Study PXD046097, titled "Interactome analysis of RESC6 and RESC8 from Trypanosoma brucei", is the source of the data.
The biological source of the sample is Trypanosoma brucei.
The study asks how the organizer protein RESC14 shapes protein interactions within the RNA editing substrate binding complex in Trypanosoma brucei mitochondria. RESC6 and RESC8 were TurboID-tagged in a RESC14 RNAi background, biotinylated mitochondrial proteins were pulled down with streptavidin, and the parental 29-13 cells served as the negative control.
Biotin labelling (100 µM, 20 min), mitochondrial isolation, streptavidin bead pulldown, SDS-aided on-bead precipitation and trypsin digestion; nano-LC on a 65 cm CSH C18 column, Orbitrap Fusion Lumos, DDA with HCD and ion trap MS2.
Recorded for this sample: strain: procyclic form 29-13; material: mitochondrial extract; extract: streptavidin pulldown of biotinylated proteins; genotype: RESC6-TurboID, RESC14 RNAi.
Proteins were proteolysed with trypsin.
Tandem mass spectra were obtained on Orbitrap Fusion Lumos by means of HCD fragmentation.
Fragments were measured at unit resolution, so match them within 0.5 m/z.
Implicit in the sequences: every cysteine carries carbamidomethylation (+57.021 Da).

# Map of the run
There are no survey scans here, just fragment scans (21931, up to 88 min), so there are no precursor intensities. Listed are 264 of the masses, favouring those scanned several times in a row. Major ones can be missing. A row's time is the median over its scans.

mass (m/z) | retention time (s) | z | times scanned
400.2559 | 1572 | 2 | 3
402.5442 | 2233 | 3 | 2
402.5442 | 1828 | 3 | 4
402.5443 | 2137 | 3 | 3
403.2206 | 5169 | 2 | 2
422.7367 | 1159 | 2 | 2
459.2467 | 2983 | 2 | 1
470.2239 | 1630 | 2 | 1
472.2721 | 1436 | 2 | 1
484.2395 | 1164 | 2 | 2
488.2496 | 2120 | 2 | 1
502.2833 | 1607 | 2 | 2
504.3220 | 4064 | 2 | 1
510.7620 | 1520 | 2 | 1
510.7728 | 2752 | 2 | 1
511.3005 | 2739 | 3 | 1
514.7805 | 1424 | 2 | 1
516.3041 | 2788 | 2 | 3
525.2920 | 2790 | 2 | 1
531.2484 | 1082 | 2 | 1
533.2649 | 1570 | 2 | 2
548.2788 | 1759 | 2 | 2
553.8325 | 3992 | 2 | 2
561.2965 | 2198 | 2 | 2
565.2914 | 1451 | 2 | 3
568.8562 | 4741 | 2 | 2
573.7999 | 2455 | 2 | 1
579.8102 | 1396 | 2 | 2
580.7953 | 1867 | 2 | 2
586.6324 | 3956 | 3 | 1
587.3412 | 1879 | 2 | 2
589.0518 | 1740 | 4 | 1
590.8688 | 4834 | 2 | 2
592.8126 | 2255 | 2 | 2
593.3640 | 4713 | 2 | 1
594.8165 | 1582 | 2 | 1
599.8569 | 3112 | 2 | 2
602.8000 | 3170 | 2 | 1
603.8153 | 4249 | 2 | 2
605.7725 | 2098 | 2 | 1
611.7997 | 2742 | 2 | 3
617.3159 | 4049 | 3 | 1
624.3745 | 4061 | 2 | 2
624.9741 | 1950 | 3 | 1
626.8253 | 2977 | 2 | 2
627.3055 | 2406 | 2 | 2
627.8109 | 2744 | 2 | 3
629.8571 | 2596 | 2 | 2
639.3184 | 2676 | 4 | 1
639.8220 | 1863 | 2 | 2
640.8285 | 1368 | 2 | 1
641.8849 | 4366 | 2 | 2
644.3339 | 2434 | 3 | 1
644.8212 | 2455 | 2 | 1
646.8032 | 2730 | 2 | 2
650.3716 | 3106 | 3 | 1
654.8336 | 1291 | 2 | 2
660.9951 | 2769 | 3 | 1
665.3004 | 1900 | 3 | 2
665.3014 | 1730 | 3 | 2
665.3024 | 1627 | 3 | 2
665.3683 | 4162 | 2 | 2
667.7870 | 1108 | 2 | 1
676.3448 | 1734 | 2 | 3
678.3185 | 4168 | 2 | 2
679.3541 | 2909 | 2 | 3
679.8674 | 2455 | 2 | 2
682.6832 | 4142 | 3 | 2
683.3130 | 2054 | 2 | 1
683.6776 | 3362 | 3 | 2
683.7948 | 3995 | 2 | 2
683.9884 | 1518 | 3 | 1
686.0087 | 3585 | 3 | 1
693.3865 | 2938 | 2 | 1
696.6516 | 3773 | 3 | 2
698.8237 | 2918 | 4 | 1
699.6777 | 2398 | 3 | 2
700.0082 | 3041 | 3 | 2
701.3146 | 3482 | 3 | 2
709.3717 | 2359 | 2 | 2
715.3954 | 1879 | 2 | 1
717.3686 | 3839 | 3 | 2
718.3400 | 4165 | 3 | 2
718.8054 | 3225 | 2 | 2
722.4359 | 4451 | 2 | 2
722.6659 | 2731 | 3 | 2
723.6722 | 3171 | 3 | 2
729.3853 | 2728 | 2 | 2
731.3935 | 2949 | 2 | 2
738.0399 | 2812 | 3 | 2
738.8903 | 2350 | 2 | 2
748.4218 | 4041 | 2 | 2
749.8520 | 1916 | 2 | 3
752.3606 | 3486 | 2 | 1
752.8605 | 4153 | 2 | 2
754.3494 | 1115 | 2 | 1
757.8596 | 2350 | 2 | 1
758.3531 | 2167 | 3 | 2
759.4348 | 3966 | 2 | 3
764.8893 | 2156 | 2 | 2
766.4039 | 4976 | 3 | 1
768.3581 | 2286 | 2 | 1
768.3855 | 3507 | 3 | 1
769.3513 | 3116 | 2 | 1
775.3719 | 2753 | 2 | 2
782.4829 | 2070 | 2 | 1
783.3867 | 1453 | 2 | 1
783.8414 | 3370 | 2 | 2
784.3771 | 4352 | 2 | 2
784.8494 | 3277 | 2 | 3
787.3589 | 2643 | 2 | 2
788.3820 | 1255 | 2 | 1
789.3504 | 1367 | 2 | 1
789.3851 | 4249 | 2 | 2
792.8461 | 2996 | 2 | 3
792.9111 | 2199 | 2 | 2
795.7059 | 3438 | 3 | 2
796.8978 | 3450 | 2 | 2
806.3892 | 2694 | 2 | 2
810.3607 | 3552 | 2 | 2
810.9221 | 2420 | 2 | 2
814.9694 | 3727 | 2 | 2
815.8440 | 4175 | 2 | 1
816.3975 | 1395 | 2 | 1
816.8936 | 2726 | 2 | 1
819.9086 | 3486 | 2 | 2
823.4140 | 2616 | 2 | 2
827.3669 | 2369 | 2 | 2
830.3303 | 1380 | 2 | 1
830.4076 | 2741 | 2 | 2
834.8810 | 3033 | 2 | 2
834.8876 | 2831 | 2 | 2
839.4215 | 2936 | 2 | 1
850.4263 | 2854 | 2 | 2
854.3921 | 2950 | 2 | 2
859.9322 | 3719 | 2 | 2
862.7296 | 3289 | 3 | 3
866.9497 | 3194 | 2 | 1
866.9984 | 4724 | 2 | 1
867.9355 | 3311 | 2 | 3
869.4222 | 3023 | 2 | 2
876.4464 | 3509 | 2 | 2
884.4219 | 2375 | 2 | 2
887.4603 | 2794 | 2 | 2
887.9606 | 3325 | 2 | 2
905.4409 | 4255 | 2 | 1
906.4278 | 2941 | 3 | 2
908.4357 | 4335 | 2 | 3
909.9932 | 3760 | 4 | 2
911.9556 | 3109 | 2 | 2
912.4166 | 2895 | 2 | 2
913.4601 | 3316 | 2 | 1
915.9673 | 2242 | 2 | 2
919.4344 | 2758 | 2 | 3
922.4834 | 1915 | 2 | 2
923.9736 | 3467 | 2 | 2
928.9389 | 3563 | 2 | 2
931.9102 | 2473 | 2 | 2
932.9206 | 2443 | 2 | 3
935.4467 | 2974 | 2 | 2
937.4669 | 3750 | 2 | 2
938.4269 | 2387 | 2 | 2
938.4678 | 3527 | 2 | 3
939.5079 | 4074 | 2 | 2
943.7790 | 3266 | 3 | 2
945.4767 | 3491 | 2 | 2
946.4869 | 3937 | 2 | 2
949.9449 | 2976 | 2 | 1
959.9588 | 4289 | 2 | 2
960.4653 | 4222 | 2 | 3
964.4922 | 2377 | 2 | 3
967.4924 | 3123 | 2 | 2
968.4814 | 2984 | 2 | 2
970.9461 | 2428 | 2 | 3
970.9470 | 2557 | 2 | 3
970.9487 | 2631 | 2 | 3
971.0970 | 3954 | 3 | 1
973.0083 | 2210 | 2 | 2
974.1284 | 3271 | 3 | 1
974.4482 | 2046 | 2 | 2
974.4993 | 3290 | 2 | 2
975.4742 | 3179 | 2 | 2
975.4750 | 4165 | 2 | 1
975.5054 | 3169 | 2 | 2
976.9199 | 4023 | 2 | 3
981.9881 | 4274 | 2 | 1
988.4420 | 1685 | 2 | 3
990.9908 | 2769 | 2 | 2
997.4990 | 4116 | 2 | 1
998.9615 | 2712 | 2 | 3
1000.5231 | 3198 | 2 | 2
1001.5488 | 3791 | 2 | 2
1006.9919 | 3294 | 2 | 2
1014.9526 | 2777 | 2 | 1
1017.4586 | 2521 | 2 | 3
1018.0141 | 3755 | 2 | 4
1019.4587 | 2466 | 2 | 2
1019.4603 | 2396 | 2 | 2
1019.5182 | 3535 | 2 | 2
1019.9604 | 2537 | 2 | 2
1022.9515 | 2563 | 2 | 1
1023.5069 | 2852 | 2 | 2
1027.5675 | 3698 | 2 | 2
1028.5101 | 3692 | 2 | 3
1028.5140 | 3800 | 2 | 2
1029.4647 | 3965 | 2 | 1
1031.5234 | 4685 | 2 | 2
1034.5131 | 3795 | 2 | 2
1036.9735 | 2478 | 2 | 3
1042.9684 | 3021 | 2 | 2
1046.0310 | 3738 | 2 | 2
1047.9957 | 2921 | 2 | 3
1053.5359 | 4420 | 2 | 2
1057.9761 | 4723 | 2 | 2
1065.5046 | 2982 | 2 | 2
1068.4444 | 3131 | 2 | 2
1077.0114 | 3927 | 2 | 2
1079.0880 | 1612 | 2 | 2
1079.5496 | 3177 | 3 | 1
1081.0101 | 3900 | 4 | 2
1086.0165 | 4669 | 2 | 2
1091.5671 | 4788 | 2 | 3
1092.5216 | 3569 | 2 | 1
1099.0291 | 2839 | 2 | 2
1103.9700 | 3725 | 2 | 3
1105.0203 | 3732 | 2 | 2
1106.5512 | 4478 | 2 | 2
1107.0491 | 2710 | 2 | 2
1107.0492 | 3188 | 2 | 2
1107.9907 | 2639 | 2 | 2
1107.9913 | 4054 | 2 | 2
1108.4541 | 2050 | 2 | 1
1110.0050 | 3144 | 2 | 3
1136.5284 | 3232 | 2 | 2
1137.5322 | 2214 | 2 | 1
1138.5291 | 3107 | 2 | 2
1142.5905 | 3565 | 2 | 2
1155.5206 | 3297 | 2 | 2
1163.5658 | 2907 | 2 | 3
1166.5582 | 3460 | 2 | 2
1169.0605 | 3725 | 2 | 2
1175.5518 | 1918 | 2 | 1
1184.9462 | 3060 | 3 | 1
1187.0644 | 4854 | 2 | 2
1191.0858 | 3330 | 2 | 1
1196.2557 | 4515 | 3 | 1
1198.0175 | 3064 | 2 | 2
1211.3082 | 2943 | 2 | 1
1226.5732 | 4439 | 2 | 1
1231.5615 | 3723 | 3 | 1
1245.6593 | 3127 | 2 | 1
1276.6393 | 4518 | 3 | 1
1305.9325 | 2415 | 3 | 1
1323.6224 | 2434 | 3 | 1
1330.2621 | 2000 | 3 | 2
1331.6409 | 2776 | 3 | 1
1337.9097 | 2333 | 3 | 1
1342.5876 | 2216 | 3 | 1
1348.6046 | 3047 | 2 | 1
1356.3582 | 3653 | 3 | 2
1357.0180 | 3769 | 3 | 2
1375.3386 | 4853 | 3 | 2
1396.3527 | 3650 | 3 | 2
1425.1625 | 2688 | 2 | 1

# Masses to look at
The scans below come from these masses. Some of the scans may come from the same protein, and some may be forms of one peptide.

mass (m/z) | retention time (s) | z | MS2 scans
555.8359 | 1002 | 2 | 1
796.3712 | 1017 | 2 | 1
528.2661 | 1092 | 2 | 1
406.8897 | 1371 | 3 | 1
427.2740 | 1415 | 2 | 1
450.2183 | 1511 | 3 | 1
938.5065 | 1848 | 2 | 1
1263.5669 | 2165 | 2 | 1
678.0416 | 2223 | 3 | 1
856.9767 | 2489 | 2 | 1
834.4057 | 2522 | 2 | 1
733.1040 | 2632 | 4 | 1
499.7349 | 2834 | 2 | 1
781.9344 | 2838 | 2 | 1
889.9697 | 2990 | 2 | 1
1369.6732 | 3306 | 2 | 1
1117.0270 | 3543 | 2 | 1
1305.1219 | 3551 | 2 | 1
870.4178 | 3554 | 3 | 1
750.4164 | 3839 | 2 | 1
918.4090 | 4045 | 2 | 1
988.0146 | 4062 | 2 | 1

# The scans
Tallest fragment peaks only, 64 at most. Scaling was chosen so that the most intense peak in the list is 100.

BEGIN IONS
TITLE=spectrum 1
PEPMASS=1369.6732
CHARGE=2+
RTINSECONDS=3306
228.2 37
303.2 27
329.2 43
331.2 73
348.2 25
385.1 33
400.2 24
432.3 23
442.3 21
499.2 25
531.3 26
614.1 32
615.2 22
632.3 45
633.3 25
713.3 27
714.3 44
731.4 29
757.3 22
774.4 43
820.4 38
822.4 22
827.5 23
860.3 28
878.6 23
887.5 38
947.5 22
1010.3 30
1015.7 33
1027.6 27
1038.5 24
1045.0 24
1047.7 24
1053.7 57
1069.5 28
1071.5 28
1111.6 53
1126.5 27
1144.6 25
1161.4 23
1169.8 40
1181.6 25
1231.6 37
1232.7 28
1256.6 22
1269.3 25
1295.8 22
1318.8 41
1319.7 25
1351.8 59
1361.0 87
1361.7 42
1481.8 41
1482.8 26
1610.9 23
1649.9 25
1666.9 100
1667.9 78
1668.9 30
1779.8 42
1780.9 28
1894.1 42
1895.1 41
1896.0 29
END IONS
Top candidate: SNESVDVLNLGQYSSEQLNEVERK isolated at M+1
Confidence in the match: very strong
Next best: n/a
Peak assignments:
* 303.2 = y2 or a3
* 331.2 = b3
* 400.2 = b4-H2O
* 432.3 = y3
* 499.2 = b5-H2O
* 531.3 = y4
* 632.3 = b6
* 713.3 = b7-H2O
* 714.3 = b7-NH3
* 731.4 = b7
* 757.3 = y6-NH3
* 774.4 = y6
* 827.5 = b8-NH3
* 887.5 = y7
* 947.5 = y16(2+)
* 1015.7 = y8
* 1053.7 = y18(2+) or b10-H2O
* 1071.5 = b10
* 1144.6 = y9
* 1231.6 = y10
* 1232.7 = y10+i
* 1256.6 = b12
* 1318.8 = y11
* 1319.7 = y11+i
* 1481.8 = y12
* 1482.8 = y12+i
* 1649.9 = y14-NH3
* 1666.9 = y14
* 1667.9 = y14+i
* 1779.8 = y15
* 1780.9 = y15+i
* 1894.1 = y16
* 1895.1 = y16+i

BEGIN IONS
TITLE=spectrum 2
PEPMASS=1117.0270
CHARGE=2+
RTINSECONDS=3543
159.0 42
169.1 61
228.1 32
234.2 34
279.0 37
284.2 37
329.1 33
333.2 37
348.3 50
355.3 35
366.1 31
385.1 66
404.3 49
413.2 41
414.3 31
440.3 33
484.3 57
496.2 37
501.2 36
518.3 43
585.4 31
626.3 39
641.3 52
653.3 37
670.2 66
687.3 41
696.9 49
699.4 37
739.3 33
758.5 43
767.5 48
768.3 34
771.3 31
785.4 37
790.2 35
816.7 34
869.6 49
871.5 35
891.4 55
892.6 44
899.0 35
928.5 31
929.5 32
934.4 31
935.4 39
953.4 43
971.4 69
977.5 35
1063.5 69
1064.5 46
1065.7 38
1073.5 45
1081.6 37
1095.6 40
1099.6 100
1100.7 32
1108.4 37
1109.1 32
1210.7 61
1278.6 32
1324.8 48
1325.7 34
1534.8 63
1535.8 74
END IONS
Top candidate: APWETNPLNFGDNVDTVESK
Confidence in the match: very strong
Next best: n/a
Peak assignments:
* 159.0 = imm. W
* 169.1 = b2
* 234.2 = y2
* 355.3 = b3
* 484.3 = b4
* 585.4 = b5
* 699.4 = b6
* 891.4 = y8
* 1063.5 = y10
* 1064.5 = y10+i
* 1081.6 = y19(2+)
* 1108.4 = precursor-H2O(2+)
* 1210.7 = y11
* 1324.8 = y12
* 1325.7 = y12+i
* 1534.8 = y14
* 1535.8 = y14+i

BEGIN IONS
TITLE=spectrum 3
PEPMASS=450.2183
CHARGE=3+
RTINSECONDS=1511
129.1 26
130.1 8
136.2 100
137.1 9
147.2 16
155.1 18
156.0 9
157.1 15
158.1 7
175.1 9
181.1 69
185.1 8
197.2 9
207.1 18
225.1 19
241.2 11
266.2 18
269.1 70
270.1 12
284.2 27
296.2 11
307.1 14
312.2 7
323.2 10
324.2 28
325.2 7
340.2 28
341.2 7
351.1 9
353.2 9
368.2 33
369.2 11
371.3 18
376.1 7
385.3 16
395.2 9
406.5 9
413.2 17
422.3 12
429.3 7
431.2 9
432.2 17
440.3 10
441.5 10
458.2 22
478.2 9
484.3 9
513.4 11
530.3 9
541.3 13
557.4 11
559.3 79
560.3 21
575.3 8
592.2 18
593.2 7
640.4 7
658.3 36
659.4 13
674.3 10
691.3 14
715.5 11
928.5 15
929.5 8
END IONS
Top candidate: YCPGNVVTSSHK
Confidence in the match: very strong
Next best: n/a
Peak assignments:
* 129.1 = y1-H2O
* 136.2 = imm. Y
* 147.2 = y1
* 266.2 = y2-H2O
* 284.2 = y2
* 296.2 = a2
* 324.2 = b2
* 371.3 = y3
* 458.2 = y4
* 478.2 = b4
* 513.4 = y10(2+)
* 541.3 = y5-H2O
* 559.3 = y5
* 560.3 = y5+i
* 575.3 = b5-NH3
* 592.2 = b5
* 640.4 = y6-H2O
* 658.3 = y6
* 659.4 = y6+i
* 691.3 = b6
* 928.5 = y9
* 929.5 = y9+i

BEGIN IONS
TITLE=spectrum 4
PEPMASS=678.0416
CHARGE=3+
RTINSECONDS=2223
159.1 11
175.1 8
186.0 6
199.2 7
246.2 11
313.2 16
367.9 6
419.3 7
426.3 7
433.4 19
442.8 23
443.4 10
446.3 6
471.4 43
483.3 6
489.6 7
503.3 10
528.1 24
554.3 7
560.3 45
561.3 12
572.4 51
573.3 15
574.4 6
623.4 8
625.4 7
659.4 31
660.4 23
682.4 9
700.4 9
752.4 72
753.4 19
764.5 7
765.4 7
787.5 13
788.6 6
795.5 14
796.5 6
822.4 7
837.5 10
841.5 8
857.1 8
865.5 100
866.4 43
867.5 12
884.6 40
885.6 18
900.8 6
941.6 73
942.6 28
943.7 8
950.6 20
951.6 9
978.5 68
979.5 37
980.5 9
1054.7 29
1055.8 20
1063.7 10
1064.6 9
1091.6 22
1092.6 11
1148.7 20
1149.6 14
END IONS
Top candidate: YRDTSEIILGPSKPSQIK
Confidence in the match: very strong
Next best: n/a
Peak assignments:
* 433.4 = b7(2+)
* 442.8 = y8(2+)
* 471.4 = y9(2+)
* 528.1 = y10(2+)
* 554.3 = y5-H2O
* 572.4 = y5
* 573.3 = y5+i
* 682.4 = y6-H2O
* 700.4 = y6
* 752.4 = b6
* 753.4 = b6+i
* 787.5 = y7
* 788.6 = y7+i
* 837.5 = a7
* 857.1 = y16(2+)
* 865.5 = b7
* 866.4 = b7+i
* 884.6 = y8
* 885.6 = y8+i
* 941.6 = y9
* 942.6 = y9+i
* 978.5 = b8
* 979.5 = b8+i
* 1054.7 = y10
* 1055.8 = y10+i
* 1091.6 = b9
* 1092.6 = b9+i
* 1148.7 = b10
* 1149.6 = b10+i

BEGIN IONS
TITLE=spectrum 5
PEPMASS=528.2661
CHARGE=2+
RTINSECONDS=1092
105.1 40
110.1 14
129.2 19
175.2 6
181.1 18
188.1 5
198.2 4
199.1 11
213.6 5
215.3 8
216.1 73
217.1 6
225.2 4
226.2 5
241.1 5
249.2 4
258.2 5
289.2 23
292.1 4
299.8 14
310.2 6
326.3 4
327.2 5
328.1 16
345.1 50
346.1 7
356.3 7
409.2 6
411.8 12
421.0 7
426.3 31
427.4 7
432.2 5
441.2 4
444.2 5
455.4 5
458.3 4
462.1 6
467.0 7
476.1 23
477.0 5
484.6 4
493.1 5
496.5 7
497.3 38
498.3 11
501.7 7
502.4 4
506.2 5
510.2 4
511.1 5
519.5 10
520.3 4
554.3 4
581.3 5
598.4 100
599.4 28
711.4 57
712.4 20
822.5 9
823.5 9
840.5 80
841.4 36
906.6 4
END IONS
Top candidate: SQEITAHGGR
Confidence in the match: very strong
Next best: n/a
Peak assignments:
* 110.1 = imm. H
* 175.2 = y1
* 188.1 = a2
* 198.2 = b2-H2O
* 199.1 = b2-NH3
* 216.1 = b2
* 249.2 = y5(2+)
* 289.2 = y3
* 299.8 = y6(2+)
* 327.2 = b3-H2O
* 328.1 = b3-NH3
* 345.1 = b3
* 356.3 = y7(2+)
* 409.2 = y4-NH3
* 411.8 = y8-H2O(2+)
* 426.3 = y4
* 427.4 = y4+i
* 441.2 = b4-NH3
* 458.3 = b4
* 497.3 = y5
* 498.3 = y5+i
* 519.5 = precursor-H2O(2+)
* 581.3 = y6-NH3
* 598.4 = y6
* 599.4 = y6+i
* 711.4 = y7
* 712.4 = y7+i
* 822.5 = y8-H2O
* 823.5 = y8-NH3
* 840.5 = y8
* 841.4 = y8+i

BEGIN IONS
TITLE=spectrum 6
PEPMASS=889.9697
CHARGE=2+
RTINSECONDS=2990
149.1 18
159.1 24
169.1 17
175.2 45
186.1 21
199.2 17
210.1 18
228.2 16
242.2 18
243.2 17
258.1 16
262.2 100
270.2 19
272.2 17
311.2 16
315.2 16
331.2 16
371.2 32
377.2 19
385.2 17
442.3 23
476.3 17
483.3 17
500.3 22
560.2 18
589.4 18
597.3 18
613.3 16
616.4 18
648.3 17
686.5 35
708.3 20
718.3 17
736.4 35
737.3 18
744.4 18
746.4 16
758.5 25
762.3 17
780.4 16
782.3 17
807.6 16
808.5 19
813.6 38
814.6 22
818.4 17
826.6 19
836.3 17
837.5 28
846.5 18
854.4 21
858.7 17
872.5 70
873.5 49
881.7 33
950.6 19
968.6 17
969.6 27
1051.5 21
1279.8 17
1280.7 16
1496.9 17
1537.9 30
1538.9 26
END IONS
Top candidate: KIEENNTLTFIVDSR
Confidence in the match: very strong
Next best: n/a
Peak assignments:
* 175.2 = y1
* 242.2 = b2
* 262.2 = y2
* 371.2 = b3
* 377.2 = y3
* 476.3 = y4
* 483.3 = b4-NH3
* 500.3 = b4
* 589.4 = y5
* 597.3 = b5-NH3
* 736.4 = y6
* 737.3 = y6+i
* 837.5 = y7
* 950.6 = y8
* 1051.5 = y9
* 1279.8 = y11
* 1280.7 = y11+i
* 1537.9 = y13
* 1538.9 = y13+i

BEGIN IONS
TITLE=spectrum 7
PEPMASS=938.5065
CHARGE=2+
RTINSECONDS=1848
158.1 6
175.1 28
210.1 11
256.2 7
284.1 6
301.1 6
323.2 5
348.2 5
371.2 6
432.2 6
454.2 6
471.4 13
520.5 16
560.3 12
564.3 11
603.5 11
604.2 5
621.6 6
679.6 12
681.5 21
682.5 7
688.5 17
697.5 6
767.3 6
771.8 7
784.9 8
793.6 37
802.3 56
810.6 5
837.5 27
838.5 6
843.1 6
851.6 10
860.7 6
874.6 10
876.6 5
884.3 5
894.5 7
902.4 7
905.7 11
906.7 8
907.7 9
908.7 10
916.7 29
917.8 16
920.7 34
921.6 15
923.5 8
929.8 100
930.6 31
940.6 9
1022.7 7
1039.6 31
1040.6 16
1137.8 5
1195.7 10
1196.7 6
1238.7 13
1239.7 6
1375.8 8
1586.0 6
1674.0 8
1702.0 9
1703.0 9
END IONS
Top candidate: SSVPLHTDTTRPLPGAAR
Confidence in the match: very strong
Next best: n/a
Peak assignments:
* 175.1 = b2 or y1
* 256.2 = b3-H2O
* 371.2 = b4
* 454.2 = y5-NH3
* 471.4 = y5
* 520.5 = y10(2+) or b10(2+)
* 621.6 = b6
* 681.5 = y7
* 682.5 = y7+i
* 802.3 = y15(2+)
* 837.5 = y8 or b8
* 851.6 = y16(2+) or b17(2+)
* 929.8 = precursor-H2O(2+)
* 1022.7 = y10-NH3
* 1039.6 = y10
* 1040.6 = y10+i
* 1137.8 = y11-NH3
* 1195.7 = b11
* 1196.7 = b11+i
* 1238.7 = y12-NH3
* 1239.7 = y12-NH3+i
* 1375.8 = y13-NH3
* 1586.0 = y15-NH3
* 1674.0 = a17
* 1702.0 = y16 or b17

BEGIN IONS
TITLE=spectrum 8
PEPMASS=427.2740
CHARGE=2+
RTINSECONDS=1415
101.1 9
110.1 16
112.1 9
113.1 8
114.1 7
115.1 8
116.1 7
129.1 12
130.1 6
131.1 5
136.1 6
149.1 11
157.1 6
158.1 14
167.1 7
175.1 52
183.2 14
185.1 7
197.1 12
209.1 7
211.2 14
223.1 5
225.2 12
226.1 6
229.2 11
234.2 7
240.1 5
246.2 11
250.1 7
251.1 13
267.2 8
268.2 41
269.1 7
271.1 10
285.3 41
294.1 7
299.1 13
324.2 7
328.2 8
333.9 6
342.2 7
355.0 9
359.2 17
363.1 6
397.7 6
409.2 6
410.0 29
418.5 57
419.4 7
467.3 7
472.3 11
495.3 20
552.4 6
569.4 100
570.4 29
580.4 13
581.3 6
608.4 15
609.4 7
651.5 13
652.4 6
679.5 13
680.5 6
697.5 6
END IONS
Top candidate: QRPIIAR
Confidence in the match: very strong
Next best: n/a
Peak assignments:
* 101.1 = a1
* 157.1 = y1-H2O
* 158.1 = y1-NH3
* 175.1 = y1
* 229.2 = y2-NH3
* 246.2 = y2
* 267.2 = b2-H2O
* 268.2 = b2-NH3
* 285.3 = b2 or y5(2+)
* 342.2 = y3-NH3
* 359.2 = y3
* 418.5 = precursor-H2O(2+)
* 467.3 = a4
* 472.3 = y4
* 495.3 = b4
* 552.4 = y5-NH3
* 569.4 = y5
* 570.4 = y5+i
* 608.4 = b5
* 609.4 = b5+i
* 651.5 = a6
* 679.5 = b6
* 680.5 = b6+i

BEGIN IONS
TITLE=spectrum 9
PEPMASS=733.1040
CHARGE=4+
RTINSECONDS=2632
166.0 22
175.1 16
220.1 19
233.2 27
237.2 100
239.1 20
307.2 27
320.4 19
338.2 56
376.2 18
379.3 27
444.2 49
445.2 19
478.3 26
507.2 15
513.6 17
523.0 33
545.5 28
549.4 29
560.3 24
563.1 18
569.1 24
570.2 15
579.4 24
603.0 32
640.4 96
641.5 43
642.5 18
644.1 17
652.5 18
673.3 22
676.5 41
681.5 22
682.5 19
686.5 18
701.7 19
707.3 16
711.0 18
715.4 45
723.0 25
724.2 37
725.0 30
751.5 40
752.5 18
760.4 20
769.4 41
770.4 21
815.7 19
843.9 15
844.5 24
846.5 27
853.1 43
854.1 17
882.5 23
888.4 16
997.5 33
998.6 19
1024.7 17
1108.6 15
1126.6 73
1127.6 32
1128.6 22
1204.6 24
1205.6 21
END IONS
Top candidate: VHTPANATHDIFGTGQGVEDIEPVHCK
Confidence in the match: very strong
Next best: n/a
Peak assignments:
* 237.2 = b2
* 307.2 = y2
* 338.2 = b3
* 444.2 = y3
* 445.2 = y3+i
* 478.3 = a5
* 523.0 = b10(2+)
* 579.4 = b11(2+)
* 640.4 = y5
* 641.5 = y5+i
* 681.5 = b13(2+)
* 723.0 = b14-H2O(2+)
* 751.5 = b15-H2O(2+)
* 760.4 = b15(2+)
* 769.4 = y6
* 770.4 = y6+i
* 815.7 = b16-H2O(2+)
* 853.1 = b17(2+)
* 882.5 = y7
* 997.5 = y8
* 998.6 = y8+i
* 1024.7 = b20(2+)
* 1108.6 = y9-H2O
* 1126.6 = y9
* 1127.6 = y9+i

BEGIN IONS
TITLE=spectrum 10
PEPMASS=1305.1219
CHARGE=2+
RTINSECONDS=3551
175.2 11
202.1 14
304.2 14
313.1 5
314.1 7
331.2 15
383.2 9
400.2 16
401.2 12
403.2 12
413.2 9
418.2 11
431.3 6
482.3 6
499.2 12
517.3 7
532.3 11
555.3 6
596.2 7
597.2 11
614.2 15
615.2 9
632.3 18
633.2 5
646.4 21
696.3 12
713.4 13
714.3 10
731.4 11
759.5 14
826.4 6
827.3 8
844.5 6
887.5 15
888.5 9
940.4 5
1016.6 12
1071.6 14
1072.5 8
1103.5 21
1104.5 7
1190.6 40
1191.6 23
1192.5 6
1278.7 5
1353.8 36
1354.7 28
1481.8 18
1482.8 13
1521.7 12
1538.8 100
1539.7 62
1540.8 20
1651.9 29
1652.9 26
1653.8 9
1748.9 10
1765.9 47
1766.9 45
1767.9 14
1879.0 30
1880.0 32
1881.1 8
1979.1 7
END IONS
Top candidate: SNESVDVLNLGQYSSEQLNEVER
Confidence in the match: very strong
Next best: n/a
Peak assignments:
* 175.2 = y1
* 202.1 = b2
* 304.2 = y2
* 313.1 = b3-H2O
* 314.1 = b3-NH3
* 331.2 = b3
* 400.2 = b4-H2O
* 403.2 = y3
* 418.2 = b4
* 499.2 = b5-H2O
* 517.3 = b5
* 532.3 = y4
* 614.2 = b6-H2O
* 632.3 = b6
* 633.2 = b6+i
* 646.4 = y5
* 713.4 = b7-H2O
* 731.4 = b7
* 759.5 = y6
* 827.3 = b8-NH3
* 844.5 = b8
* 887.5 = y7
* 888.5 = y7+i
* 940.4 = b9-H2O
* 1016.6 = y8
* 1071.6 = b10
* 1072.5 = b10+i
* 1103.5 = y9
* 1104.5 = y9+i
* 1190.6 = y10
* 1191.6 = y10+i
* 1353.8 = y11
* 1354.7 = y11+i
* 1481.8 = y12
* 1482.8 = y12+i
* 1521.7 = y13-NH3
* 1538.8 = y13
* 1539.7 = y13+i
* 1651.9 = y14
* 1652.9 = y14+i
* 1748.9 = y15-NH3
* 1765.9 = y15
* 1766.9 = y15+i
* 1879.0 = y16
* 1880.0 = y16+i

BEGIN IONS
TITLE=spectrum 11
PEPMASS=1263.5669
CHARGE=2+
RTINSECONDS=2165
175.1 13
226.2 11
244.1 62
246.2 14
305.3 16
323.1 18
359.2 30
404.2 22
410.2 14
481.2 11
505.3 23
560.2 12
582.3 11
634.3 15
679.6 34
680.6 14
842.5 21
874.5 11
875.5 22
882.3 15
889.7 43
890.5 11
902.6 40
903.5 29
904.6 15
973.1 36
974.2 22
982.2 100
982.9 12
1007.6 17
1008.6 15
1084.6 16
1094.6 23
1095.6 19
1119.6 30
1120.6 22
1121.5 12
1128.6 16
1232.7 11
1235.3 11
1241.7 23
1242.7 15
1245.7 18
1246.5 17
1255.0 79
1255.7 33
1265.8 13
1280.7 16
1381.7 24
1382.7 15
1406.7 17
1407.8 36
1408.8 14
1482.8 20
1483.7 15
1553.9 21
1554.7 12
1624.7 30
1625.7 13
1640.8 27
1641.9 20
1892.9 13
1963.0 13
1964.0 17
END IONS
Top candidate: TTRPPYSVPEYDGN(+0.98)NAEETCPK
Confidence in the match: weak
Next best: TTRPPYSVPEYDGNN(+0.98)AEETCPK (very weak)
The peaks do not settle the modification site.
Peak assignments (top candidate):
* 175.1 = a2
* 226.2 = y2-H2O
* 244.1 = y2
* 359.2 = b3
* 404.2 = y3
* 505.3 = y4
* 634.3 = y5
* 874.5 = a8
* 902.6 = b8
* 903.5 = b8+i
* 1084.6 = y19(2+)
* 1128.6 = b10
* 1255.0 = precursor-H2O(2+)
* 1406.7 = b12
* 1624.7 = y14
* 1625.7 = y14+i
* 1892.9 = b17

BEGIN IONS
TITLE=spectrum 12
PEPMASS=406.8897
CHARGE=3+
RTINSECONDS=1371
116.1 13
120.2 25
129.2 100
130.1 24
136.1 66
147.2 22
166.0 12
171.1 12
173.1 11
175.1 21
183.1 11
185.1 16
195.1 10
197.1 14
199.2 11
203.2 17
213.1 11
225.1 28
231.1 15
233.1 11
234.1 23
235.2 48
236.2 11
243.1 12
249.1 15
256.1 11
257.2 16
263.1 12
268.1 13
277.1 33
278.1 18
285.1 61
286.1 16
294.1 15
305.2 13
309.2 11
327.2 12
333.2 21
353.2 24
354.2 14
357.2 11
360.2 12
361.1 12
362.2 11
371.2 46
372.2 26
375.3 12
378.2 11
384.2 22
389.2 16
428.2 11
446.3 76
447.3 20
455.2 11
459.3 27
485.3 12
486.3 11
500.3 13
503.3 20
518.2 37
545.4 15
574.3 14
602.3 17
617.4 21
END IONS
Top candidate: KTESGVVFHSK
Confidence in the match: very strong
Next best: n/a
Peak assignments:
* 120.2 = imm. F
* 129.2 = y1-H2O
* 147.2 = y1
* 213.1 = b2-NH3
* 234.1 = y2
* 309.2 = y5(2+)
* 353.2 = y3-H2O
* 371.2 = y3
* 428.2 = b4-H2O
* 446.3 = b4
* 447.3 = b4+i
* 500.3 = y4-H2O
* 503.3 = b5
* 518.2 = y4
* 602.3 = b6
* 617.4 = y5

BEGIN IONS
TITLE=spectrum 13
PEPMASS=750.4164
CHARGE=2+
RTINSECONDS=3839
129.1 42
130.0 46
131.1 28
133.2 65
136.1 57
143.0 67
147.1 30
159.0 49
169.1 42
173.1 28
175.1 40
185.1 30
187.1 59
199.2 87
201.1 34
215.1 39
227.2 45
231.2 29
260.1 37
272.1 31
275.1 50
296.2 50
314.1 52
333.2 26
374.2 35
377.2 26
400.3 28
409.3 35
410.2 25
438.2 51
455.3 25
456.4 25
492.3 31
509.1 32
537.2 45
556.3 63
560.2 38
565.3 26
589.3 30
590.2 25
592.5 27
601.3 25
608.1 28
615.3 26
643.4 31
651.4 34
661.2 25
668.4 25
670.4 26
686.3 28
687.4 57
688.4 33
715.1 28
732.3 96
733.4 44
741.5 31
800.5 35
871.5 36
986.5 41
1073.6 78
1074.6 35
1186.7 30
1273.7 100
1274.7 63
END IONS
Top candidate: IISLSDALMGVQPR
Confidence in the match: very strong
Next best: n/a
Peak assignments:
* 175.1 = y1
* 199.2 = a2
* 227.2 = b2
* 272.1 = y2
* 296.2 = b3-H2O
* 314.1 = b3
* 400.3 = y3
* 409.3 = b4-H2O
* 537.2 = y10(2+)
* 556.3 = y5
* 601.3 = a6
* 687.4 = y6
* 688.4 = y6+i
* 741.5 = precursor-H2O(2+)
* 800.5 = y7
* 871.5 = y8
* 986.5 = y9
* 1073.6 = y10
* 1074.6 = y10+i
* 1186.7 = y11
* 1273.7 = y12
* 1274.7 = y12+i

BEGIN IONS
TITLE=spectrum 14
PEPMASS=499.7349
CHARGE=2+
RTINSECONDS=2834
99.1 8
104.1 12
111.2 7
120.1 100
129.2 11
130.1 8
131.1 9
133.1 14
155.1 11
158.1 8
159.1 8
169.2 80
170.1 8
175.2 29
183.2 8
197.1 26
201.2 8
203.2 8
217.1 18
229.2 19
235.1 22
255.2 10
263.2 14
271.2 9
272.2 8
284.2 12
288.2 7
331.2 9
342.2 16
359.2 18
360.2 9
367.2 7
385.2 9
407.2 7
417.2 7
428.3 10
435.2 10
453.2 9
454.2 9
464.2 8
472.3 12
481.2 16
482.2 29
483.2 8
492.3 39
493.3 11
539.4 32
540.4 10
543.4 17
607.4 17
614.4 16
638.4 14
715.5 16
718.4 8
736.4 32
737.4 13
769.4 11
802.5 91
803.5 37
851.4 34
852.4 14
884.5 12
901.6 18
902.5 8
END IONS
Top candidate: FDEDGFLR
Confidence in the match: very strong
Next best: n/a
Peak assignments:
* 158.1 = y1-NH3
* 175.2 = y1
* 235.1 = a2
* 263.2 = b2
* 271.2 = y2-NH3
* 288.2 = y2
* 435.2 = y3
* 492.3 = y4
* 493.3 = y4+i
* 607.4 = y5
* 718.4 = y6-H2O
* 736.4 = y6
* 737.4 = y6+i
* 851.4 = y7
* 852.4 = y7+i

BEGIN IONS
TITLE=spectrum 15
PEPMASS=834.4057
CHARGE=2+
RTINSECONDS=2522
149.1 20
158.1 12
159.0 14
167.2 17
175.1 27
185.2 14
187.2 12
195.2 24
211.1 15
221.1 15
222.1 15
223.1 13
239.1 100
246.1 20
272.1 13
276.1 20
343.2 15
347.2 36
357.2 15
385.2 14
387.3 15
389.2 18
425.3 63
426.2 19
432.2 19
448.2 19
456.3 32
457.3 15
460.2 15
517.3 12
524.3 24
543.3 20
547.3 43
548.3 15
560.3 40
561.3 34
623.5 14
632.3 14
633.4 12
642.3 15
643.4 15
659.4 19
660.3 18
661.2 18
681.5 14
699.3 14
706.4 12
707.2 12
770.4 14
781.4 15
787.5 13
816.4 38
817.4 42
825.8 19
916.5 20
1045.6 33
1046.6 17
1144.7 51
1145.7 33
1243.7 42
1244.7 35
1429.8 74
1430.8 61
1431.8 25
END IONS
Top candidate: THWVVEESEDIAPR
Confidence in the match: very strong
Next best: n/a
Peak assignments:
* 158.1 = y1-NH3
* 159.0 = imm. W
* 175.1 = y1
* 211.1 = a2
* 221.1 = b2-H2O
* 239.1 = b2
* 272.1 = y2
* 343.2 = y3
* 425.3 = b3
* 426.2 = b3+i
* 456.3 = y4
* 524.3 = b4
* 623.5 = b5
* 770.4 = y7-NH3
* 787.5 = y7
* 825.8 = precursor-H2O(2+)
* 916.5 = y8
* 1045.6 = y9
* 1046.6 = y9+i
* 1144.7 = y10
* 1145.7 = y10+i
* 1243.7 = y11
* 1244.7 = y11+i
* 1429.8 = y12
* 1430.8 = y12+i

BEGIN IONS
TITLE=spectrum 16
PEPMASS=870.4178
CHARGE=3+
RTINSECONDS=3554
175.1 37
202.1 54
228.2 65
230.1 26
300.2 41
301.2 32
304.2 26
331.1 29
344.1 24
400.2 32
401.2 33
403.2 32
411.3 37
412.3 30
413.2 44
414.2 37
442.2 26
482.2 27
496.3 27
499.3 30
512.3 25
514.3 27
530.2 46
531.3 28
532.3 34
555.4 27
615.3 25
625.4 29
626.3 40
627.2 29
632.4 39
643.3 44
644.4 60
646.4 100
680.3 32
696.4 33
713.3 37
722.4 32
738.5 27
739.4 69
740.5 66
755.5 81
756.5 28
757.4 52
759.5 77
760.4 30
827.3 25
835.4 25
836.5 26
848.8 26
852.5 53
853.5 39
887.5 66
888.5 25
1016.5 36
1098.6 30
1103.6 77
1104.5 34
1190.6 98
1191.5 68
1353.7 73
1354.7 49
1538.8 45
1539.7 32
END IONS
The same neutral mass as scan 10, at another charge and at about the same time. Shared peaks include scan 10's y5, y6, y7, y8, y9, y10, y11 and y13.
Top candidate: SNESVDVLNLGQYSSEQLNEVER
Confidence in the match: very strong
Next best: n/a
Peak assignments:
* 175.1 = y1
* 202.1 = b2
* 304.2 = y2
* 331.1 = b3
* 401.2 = b4-NH3
* 403.2 = y3
* 499.3 = b5-H2O
* 514.3 = y4-H2O
* 532.3 = y4
* 615.3 = b6-NH3
* 632.4 = b6
* 646.4 = y5
* 713.3 = b7-H2O
* 759.5 = y6
* 760.4 = y6+i
* 887.5 = y7
* 888.5 = y7+i
* 1016.5 = y8
* 1103.6 = y9
* 1104.5 = y9+i
* 1190.6 = y10
* 1191.5 = y10+i
* 1353.7 = y11
* 1354.7 = y11+i
* 1538.8 = y13
* 1539.7 = y13+i

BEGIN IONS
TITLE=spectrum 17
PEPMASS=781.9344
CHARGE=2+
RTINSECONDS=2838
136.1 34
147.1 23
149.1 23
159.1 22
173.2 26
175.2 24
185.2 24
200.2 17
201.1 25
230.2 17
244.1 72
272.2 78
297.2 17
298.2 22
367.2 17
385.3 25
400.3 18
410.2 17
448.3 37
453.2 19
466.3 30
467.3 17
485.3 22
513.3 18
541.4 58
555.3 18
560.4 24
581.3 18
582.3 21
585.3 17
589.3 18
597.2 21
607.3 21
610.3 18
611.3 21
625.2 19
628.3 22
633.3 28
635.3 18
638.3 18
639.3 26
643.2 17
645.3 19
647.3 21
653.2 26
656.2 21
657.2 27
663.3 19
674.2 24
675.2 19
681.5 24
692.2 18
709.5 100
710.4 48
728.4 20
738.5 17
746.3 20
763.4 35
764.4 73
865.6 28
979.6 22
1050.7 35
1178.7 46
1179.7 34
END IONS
Top candidate: DGVIGAANGVPAPTVPK
Confidence in the match: very strong
Next best: n/a
Peak assignments:
* 147.1 = y1
* 173.2 = b2
* 244.1 = y2 or a3
* 272.2 = b3
* 367.2 = b4-H2O
* 385.3 = b4
* 485.3 = a6
* 513.3 = b6
* 541.4 = y5
* 681.5 = b8-NH3
* 709.5 = y7
* 710.4 = y7+i
* 738.5 = b9-NH3
* 865.6 = y9
* 979.6 = y10
* 1050.7 = y11
* 1178.7 = y13
* 1179.7 = y13+i

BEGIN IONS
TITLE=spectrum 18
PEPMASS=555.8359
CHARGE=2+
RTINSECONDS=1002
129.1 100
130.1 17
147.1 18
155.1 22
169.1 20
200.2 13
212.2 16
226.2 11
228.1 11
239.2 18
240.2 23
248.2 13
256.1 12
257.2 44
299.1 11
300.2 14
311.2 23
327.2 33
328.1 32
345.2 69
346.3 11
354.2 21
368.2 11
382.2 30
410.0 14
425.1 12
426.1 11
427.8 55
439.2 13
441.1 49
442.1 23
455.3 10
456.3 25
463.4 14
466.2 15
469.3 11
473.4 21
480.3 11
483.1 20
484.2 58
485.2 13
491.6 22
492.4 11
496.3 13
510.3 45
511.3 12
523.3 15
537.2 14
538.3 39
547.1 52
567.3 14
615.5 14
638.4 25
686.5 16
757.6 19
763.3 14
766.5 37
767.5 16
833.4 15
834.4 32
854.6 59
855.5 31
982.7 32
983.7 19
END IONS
Top candidate: KGAPAAAAKPTK
Confidence in the match: very strong
Next best: n/a
Peak assignments:
* 129.1 = y1-H2O
* 147.1 = y1
* 169.1 = b2-NH3
* 239.2 = b3-H2O
* 240.2 = b3-NH3
* 248.2 = y2
* 257.2 = b3
* 345.2 = y3
* 354.2 = b4
* 425.1 = b5
* 427.8 = y9(2+)
* 455.3 = y4-H2O
* 456.3 = y4-NH3
* 463.4 = y10(2+)
* 473.4 = y4
* 496.3 = b6
* 547.1 = precursor-H2O(2+)
* 567.3 = b7
* 615.5 = y6
* 638.4 = b8
* 686.5 = y7
* 757.6 = y8
* 766.5 = b9
* 767.5 = b9+i
* 854.6 = y9
* 855.5 = y9+i
* 982.7 = y11
* 983.7 = y11+i

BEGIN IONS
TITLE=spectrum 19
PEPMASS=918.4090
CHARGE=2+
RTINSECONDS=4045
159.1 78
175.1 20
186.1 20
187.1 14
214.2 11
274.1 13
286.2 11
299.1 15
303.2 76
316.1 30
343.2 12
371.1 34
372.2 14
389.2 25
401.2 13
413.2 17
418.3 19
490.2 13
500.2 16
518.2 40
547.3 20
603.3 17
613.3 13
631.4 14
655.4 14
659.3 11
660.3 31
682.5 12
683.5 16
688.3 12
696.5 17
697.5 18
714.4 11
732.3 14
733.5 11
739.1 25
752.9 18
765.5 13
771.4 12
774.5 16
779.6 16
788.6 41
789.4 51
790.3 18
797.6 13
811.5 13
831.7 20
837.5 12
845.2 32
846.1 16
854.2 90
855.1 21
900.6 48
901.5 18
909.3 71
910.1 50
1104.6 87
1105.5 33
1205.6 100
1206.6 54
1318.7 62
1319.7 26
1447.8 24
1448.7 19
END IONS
Top candidate: DSWELTWEELEDQR
Confidence in the match: very strong
Next best: n/a
Peak assignments:
* 159.1 = imm. W
* 175.1 = a2 or y1
* 286.2 = y2-NH3
* 303.2 = y2
* 371.1 = b3-H2O
* 389.2 = b3
* 401.2 = y3-NH3
* 418.3 = y3
* 490.2 = a4
* 500.2 = b4-H2O
* 518.2 = b4
* 547.3 = y4
* 603.3 = a5 or y9(2+)
* 613.3 = b5-H2O
* 631.4 = b5
* 660.3 = y5
* 714.4 = b6-H2O
* 732.3 = b6
* 771.4 = y6-H2O
* 789.4 = y6
* 790.3 = y6+i
* 909.3 = precursor-H2O(2+)
* 1104.6 = y8
* 1105.5 = y8+i
* 1205.6 = y9
* 1206.6 = y9+i
* 1318.7 = y10
* 1319.7 = y10+i
* 1447.8 = y11
* 1448.7 = y11+i

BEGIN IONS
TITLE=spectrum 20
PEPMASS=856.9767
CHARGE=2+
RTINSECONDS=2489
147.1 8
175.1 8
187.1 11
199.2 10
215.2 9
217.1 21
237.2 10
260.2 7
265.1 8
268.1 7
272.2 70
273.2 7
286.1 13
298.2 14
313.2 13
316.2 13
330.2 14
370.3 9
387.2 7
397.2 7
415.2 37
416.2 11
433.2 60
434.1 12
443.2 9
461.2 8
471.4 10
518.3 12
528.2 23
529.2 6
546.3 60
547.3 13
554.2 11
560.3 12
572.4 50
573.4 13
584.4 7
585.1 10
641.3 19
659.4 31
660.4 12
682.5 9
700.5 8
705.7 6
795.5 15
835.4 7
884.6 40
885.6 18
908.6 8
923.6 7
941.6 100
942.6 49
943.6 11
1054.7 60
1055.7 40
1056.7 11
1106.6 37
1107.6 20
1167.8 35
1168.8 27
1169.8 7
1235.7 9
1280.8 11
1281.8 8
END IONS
Relative to scan 4, the neutral mass is about 319.16 Da lighter. Shared peaks include that scan's y5, y6, y8, y9, y9(2+) and y10. Moved by the same mass: that scan's b6 to 433.2 (b4 here), b7 to 546.3 (b5 here), b8 to 659.4 (b6 here).
Top candidate: DTSEIILGPSKPSQIK
Confidence in the match: very strong
Next best: n/a
Peak assignments:
* 147.1 = y1
* 199.2 = b2-H2O
* 217.1 = b2
* 260.2 = y2
* 286.1 = b3-H2O
* 370.3 = y3-H2O
* 415.2 = b4-H2O
* 416.2 = b4-H2O+i
* 433.2 = b4
* 434.1 = b4+i
* 471.4 = y9(2+)
* 518.3 = a5
* 528.2 = y10(2+) or b5-H2O
* 546.3 = b5
* 547.3 = b5+i
* 572.4 = y5
* 573.4 = y5+i
* 584.4 = y11(2+)
* 641.3 = b6-H2O
* 659.4 = b6
* 660.4 = b6+i
* 682.5 = y6-H2O
* 700.5 = y6
* 705.7 = y13(2+)
* 884.6 = y8
* 885.6 = y8+i
* 908.6 = b9-H2O
* 923.6 = y9-H2O
* 941.6 = y9
* 942.6 = y9+i
* 1054.7 = y10
* 1055.7 = y10+i
* 1167.8 = y11
* 1168.8 = y11+i
* 1280.8 = y12
* 1281.8 = y12+i

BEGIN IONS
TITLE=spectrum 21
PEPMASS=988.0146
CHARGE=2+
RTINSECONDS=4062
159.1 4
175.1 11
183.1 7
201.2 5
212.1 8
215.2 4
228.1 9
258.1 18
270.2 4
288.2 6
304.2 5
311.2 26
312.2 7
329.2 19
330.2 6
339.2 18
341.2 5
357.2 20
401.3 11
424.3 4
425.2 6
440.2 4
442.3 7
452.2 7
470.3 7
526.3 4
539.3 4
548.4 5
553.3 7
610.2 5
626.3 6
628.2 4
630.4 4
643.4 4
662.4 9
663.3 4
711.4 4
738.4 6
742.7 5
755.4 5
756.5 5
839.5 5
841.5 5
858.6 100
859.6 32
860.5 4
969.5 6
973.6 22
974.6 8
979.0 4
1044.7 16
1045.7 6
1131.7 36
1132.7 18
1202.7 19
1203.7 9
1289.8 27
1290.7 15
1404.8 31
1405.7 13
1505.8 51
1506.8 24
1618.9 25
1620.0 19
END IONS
Top candidate: EAGVLTDSASADPVNFILR
Confidence in the match: very strong
Next best: n/a
Peak assignments:
* 175.1 = y1
* 183.1 = b2-H2O
* 201.2 = b2
* 258.1 = b3
* 270.2 = y2-H2O
* 288.2 = y2
* 329.2 = a4
* 339.2 = b4-H2O
* 357.2 = b4
* 401.3 = y3
* 442.3 = a5
* 452.2 = b5-H2O
* 470.3 = b5
* 548.4 = y4
* 553.3 = b6-H2O
* 662.4 = y5
* 663.3 = y5+i
* 755.4 = b8-H2O
* 841.5 = y7-NH3
* 858.6 = y7
* 859.6 = y7+i
* 973.6 = y8
* 979.0 = precursor-H2O(2+)
* 1044.7 = y9
* 1045.7 = y9+i
* 1131.7 = y10
* 1132.7 = y10+i
* 1202.7 = y11
* 1203.7 = y11+i
* 1289.8 = y12
* 1290.7 = y12+i
* 1404.8 = y13
* 1405.7 = y13+i
* 1505.8 = y14
* 1506.8 = y14+i
* 1618.9 = y15
* 1620.0 = y15+i

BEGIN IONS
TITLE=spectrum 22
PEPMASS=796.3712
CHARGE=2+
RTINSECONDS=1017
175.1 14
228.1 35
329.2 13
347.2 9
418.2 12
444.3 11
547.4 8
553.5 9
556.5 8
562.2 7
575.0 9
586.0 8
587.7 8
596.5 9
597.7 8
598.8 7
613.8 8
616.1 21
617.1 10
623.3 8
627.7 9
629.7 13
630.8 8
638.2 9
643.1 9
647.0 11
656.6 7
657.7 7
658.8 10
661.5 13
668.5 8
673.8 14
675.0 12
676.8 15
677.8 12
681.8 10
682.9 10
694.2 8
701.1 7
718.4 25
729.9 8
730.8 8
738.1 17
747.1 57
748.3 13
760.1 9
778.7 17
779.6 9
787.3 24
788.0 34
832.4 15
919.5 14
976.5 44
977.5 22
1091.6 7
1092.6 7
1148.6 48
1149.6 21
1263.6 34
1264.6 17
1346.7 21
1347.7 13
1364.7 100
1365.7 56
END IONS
Top candidate: no peptide assigned

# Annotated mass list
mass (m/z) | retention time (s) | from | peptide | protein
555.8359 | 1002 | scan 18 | KGAPAAAAKPTK | RPL23A
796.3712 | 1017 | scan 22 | unknown | -
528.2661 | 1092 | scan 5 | SQEITAHGGR | Flagellum targeting protein kharon1 (Q38A80)
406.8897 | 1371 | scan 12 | KTESGVVFHSK | Flagellum targeting protein kharon1 (Q38A80)
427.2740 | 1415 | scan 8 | QRPIIAR | Flagellum targeting protein kharon1 (Q38A80)
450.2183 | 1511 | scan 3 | YCPGNVVTSSHK | Flagellum targeting protein kharon1 (Q38A80)
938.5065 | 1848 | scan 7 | SSVPLHTDTTRPLPGAAR | Trichohyalin-plectin-homology domain-containing protein (Q383H7)
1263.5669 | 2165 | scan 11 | TTRPPYSVPEYDGN(+0.98)NAEETCPK (uncertain) | Flagellum targeting protein kharon1 (Q38A80), if the peptide is right
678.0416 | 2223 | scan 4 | YRDTSEIILGPSKPSQIK | Flagellum targeting protein kharon1 (Q38A80)
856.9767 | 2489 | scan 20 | DTSEIILGPSKPSQIK | Flagellum targeting protein kharon1 (Q38A80)
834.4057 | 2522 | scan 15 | THWVVEESEDIAPR | Uncharacterized protein (Q384F9)
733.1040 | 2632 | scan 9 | VHTPANATHDIFGTGQGVEDIEPVHCK | Flagellum targeting protein kharon1 (Q38A80)
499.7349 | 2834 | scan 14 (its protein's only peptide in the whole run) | FDEDGFLR | Uncharacterized protein (Q583W8) (rests on one peptide)
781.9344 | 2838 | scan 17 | DGVIGAANGVPAPTVPK | Uncharacterized protein (Q384F9)
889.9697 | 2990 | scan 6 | KIEENNTLTFIVDSR | RPL23A
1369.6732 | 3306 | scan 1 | SNESVDVLNLGQYSSEQLNEVERK isolated at M+1 | Flagellum targeting protein kharon1 (Q38A80)
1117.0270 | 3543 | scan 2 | APWETNPLNFGDNVDTVESK | Tb08.12O16.190
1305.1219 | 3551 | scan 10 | SNESVDVLNLGQYSSEQLNEVER | Flagellum targeting protein kharon1 (Q38A80)
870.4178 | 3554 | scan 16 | SNESVDVLNLGQYSSEQLNEVER | Flagellum targeting protein kharon1 (Q38A80)
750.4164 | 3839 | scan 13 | IISLSDALMGVQPR | Gamma carbonic dehydratase (Q384U9)
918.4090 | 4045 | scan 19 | DSWELTWEELEDQR | Gamma carbonic dehydratase (Q384U9)
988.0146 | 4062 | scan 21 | EAGVLTDSASADPVNFILR | Tb08.12O16.190

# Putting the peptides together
- Scans 1, 3, 4, 5, 8, 9, 10, 12, 16 and 20: 9 peptides of Flagellum targeting protein kharon1 (Tb10.6k15.1500, Q38A80). These scans cover residues 77-94, 226-249, 266-299, 361-372 and 376-396 of its 411 residues. Scan 11 may belong here too.
- Scans 2 and 21: 2 peptides of Lipoate-protein ligase, putative (Tb08.12O16.190, Q57YG7). These scans cover residues 227-245 and 263-282 of its 512 residues.
- Scans 6 and 18: 2 peptides of Large ribosomal subunit protein uL23 (RPL23A, P41165). These scans cover residues 28-39 and 97-111 of its 164 residues.
- Scans 13 and 19: 2 peptides of Gamma carbonic dehydratase (Tb11.02.5070, Q384U9). These scans cover residues 46-59 and 230-243 of its 303 residues.
- Scans 15 and 17: 2 peptides of Uncharacterized protein (Tb11.12.0004, Q384F9). These scans cover residues 447-460 and 528-544 of its 581 residues.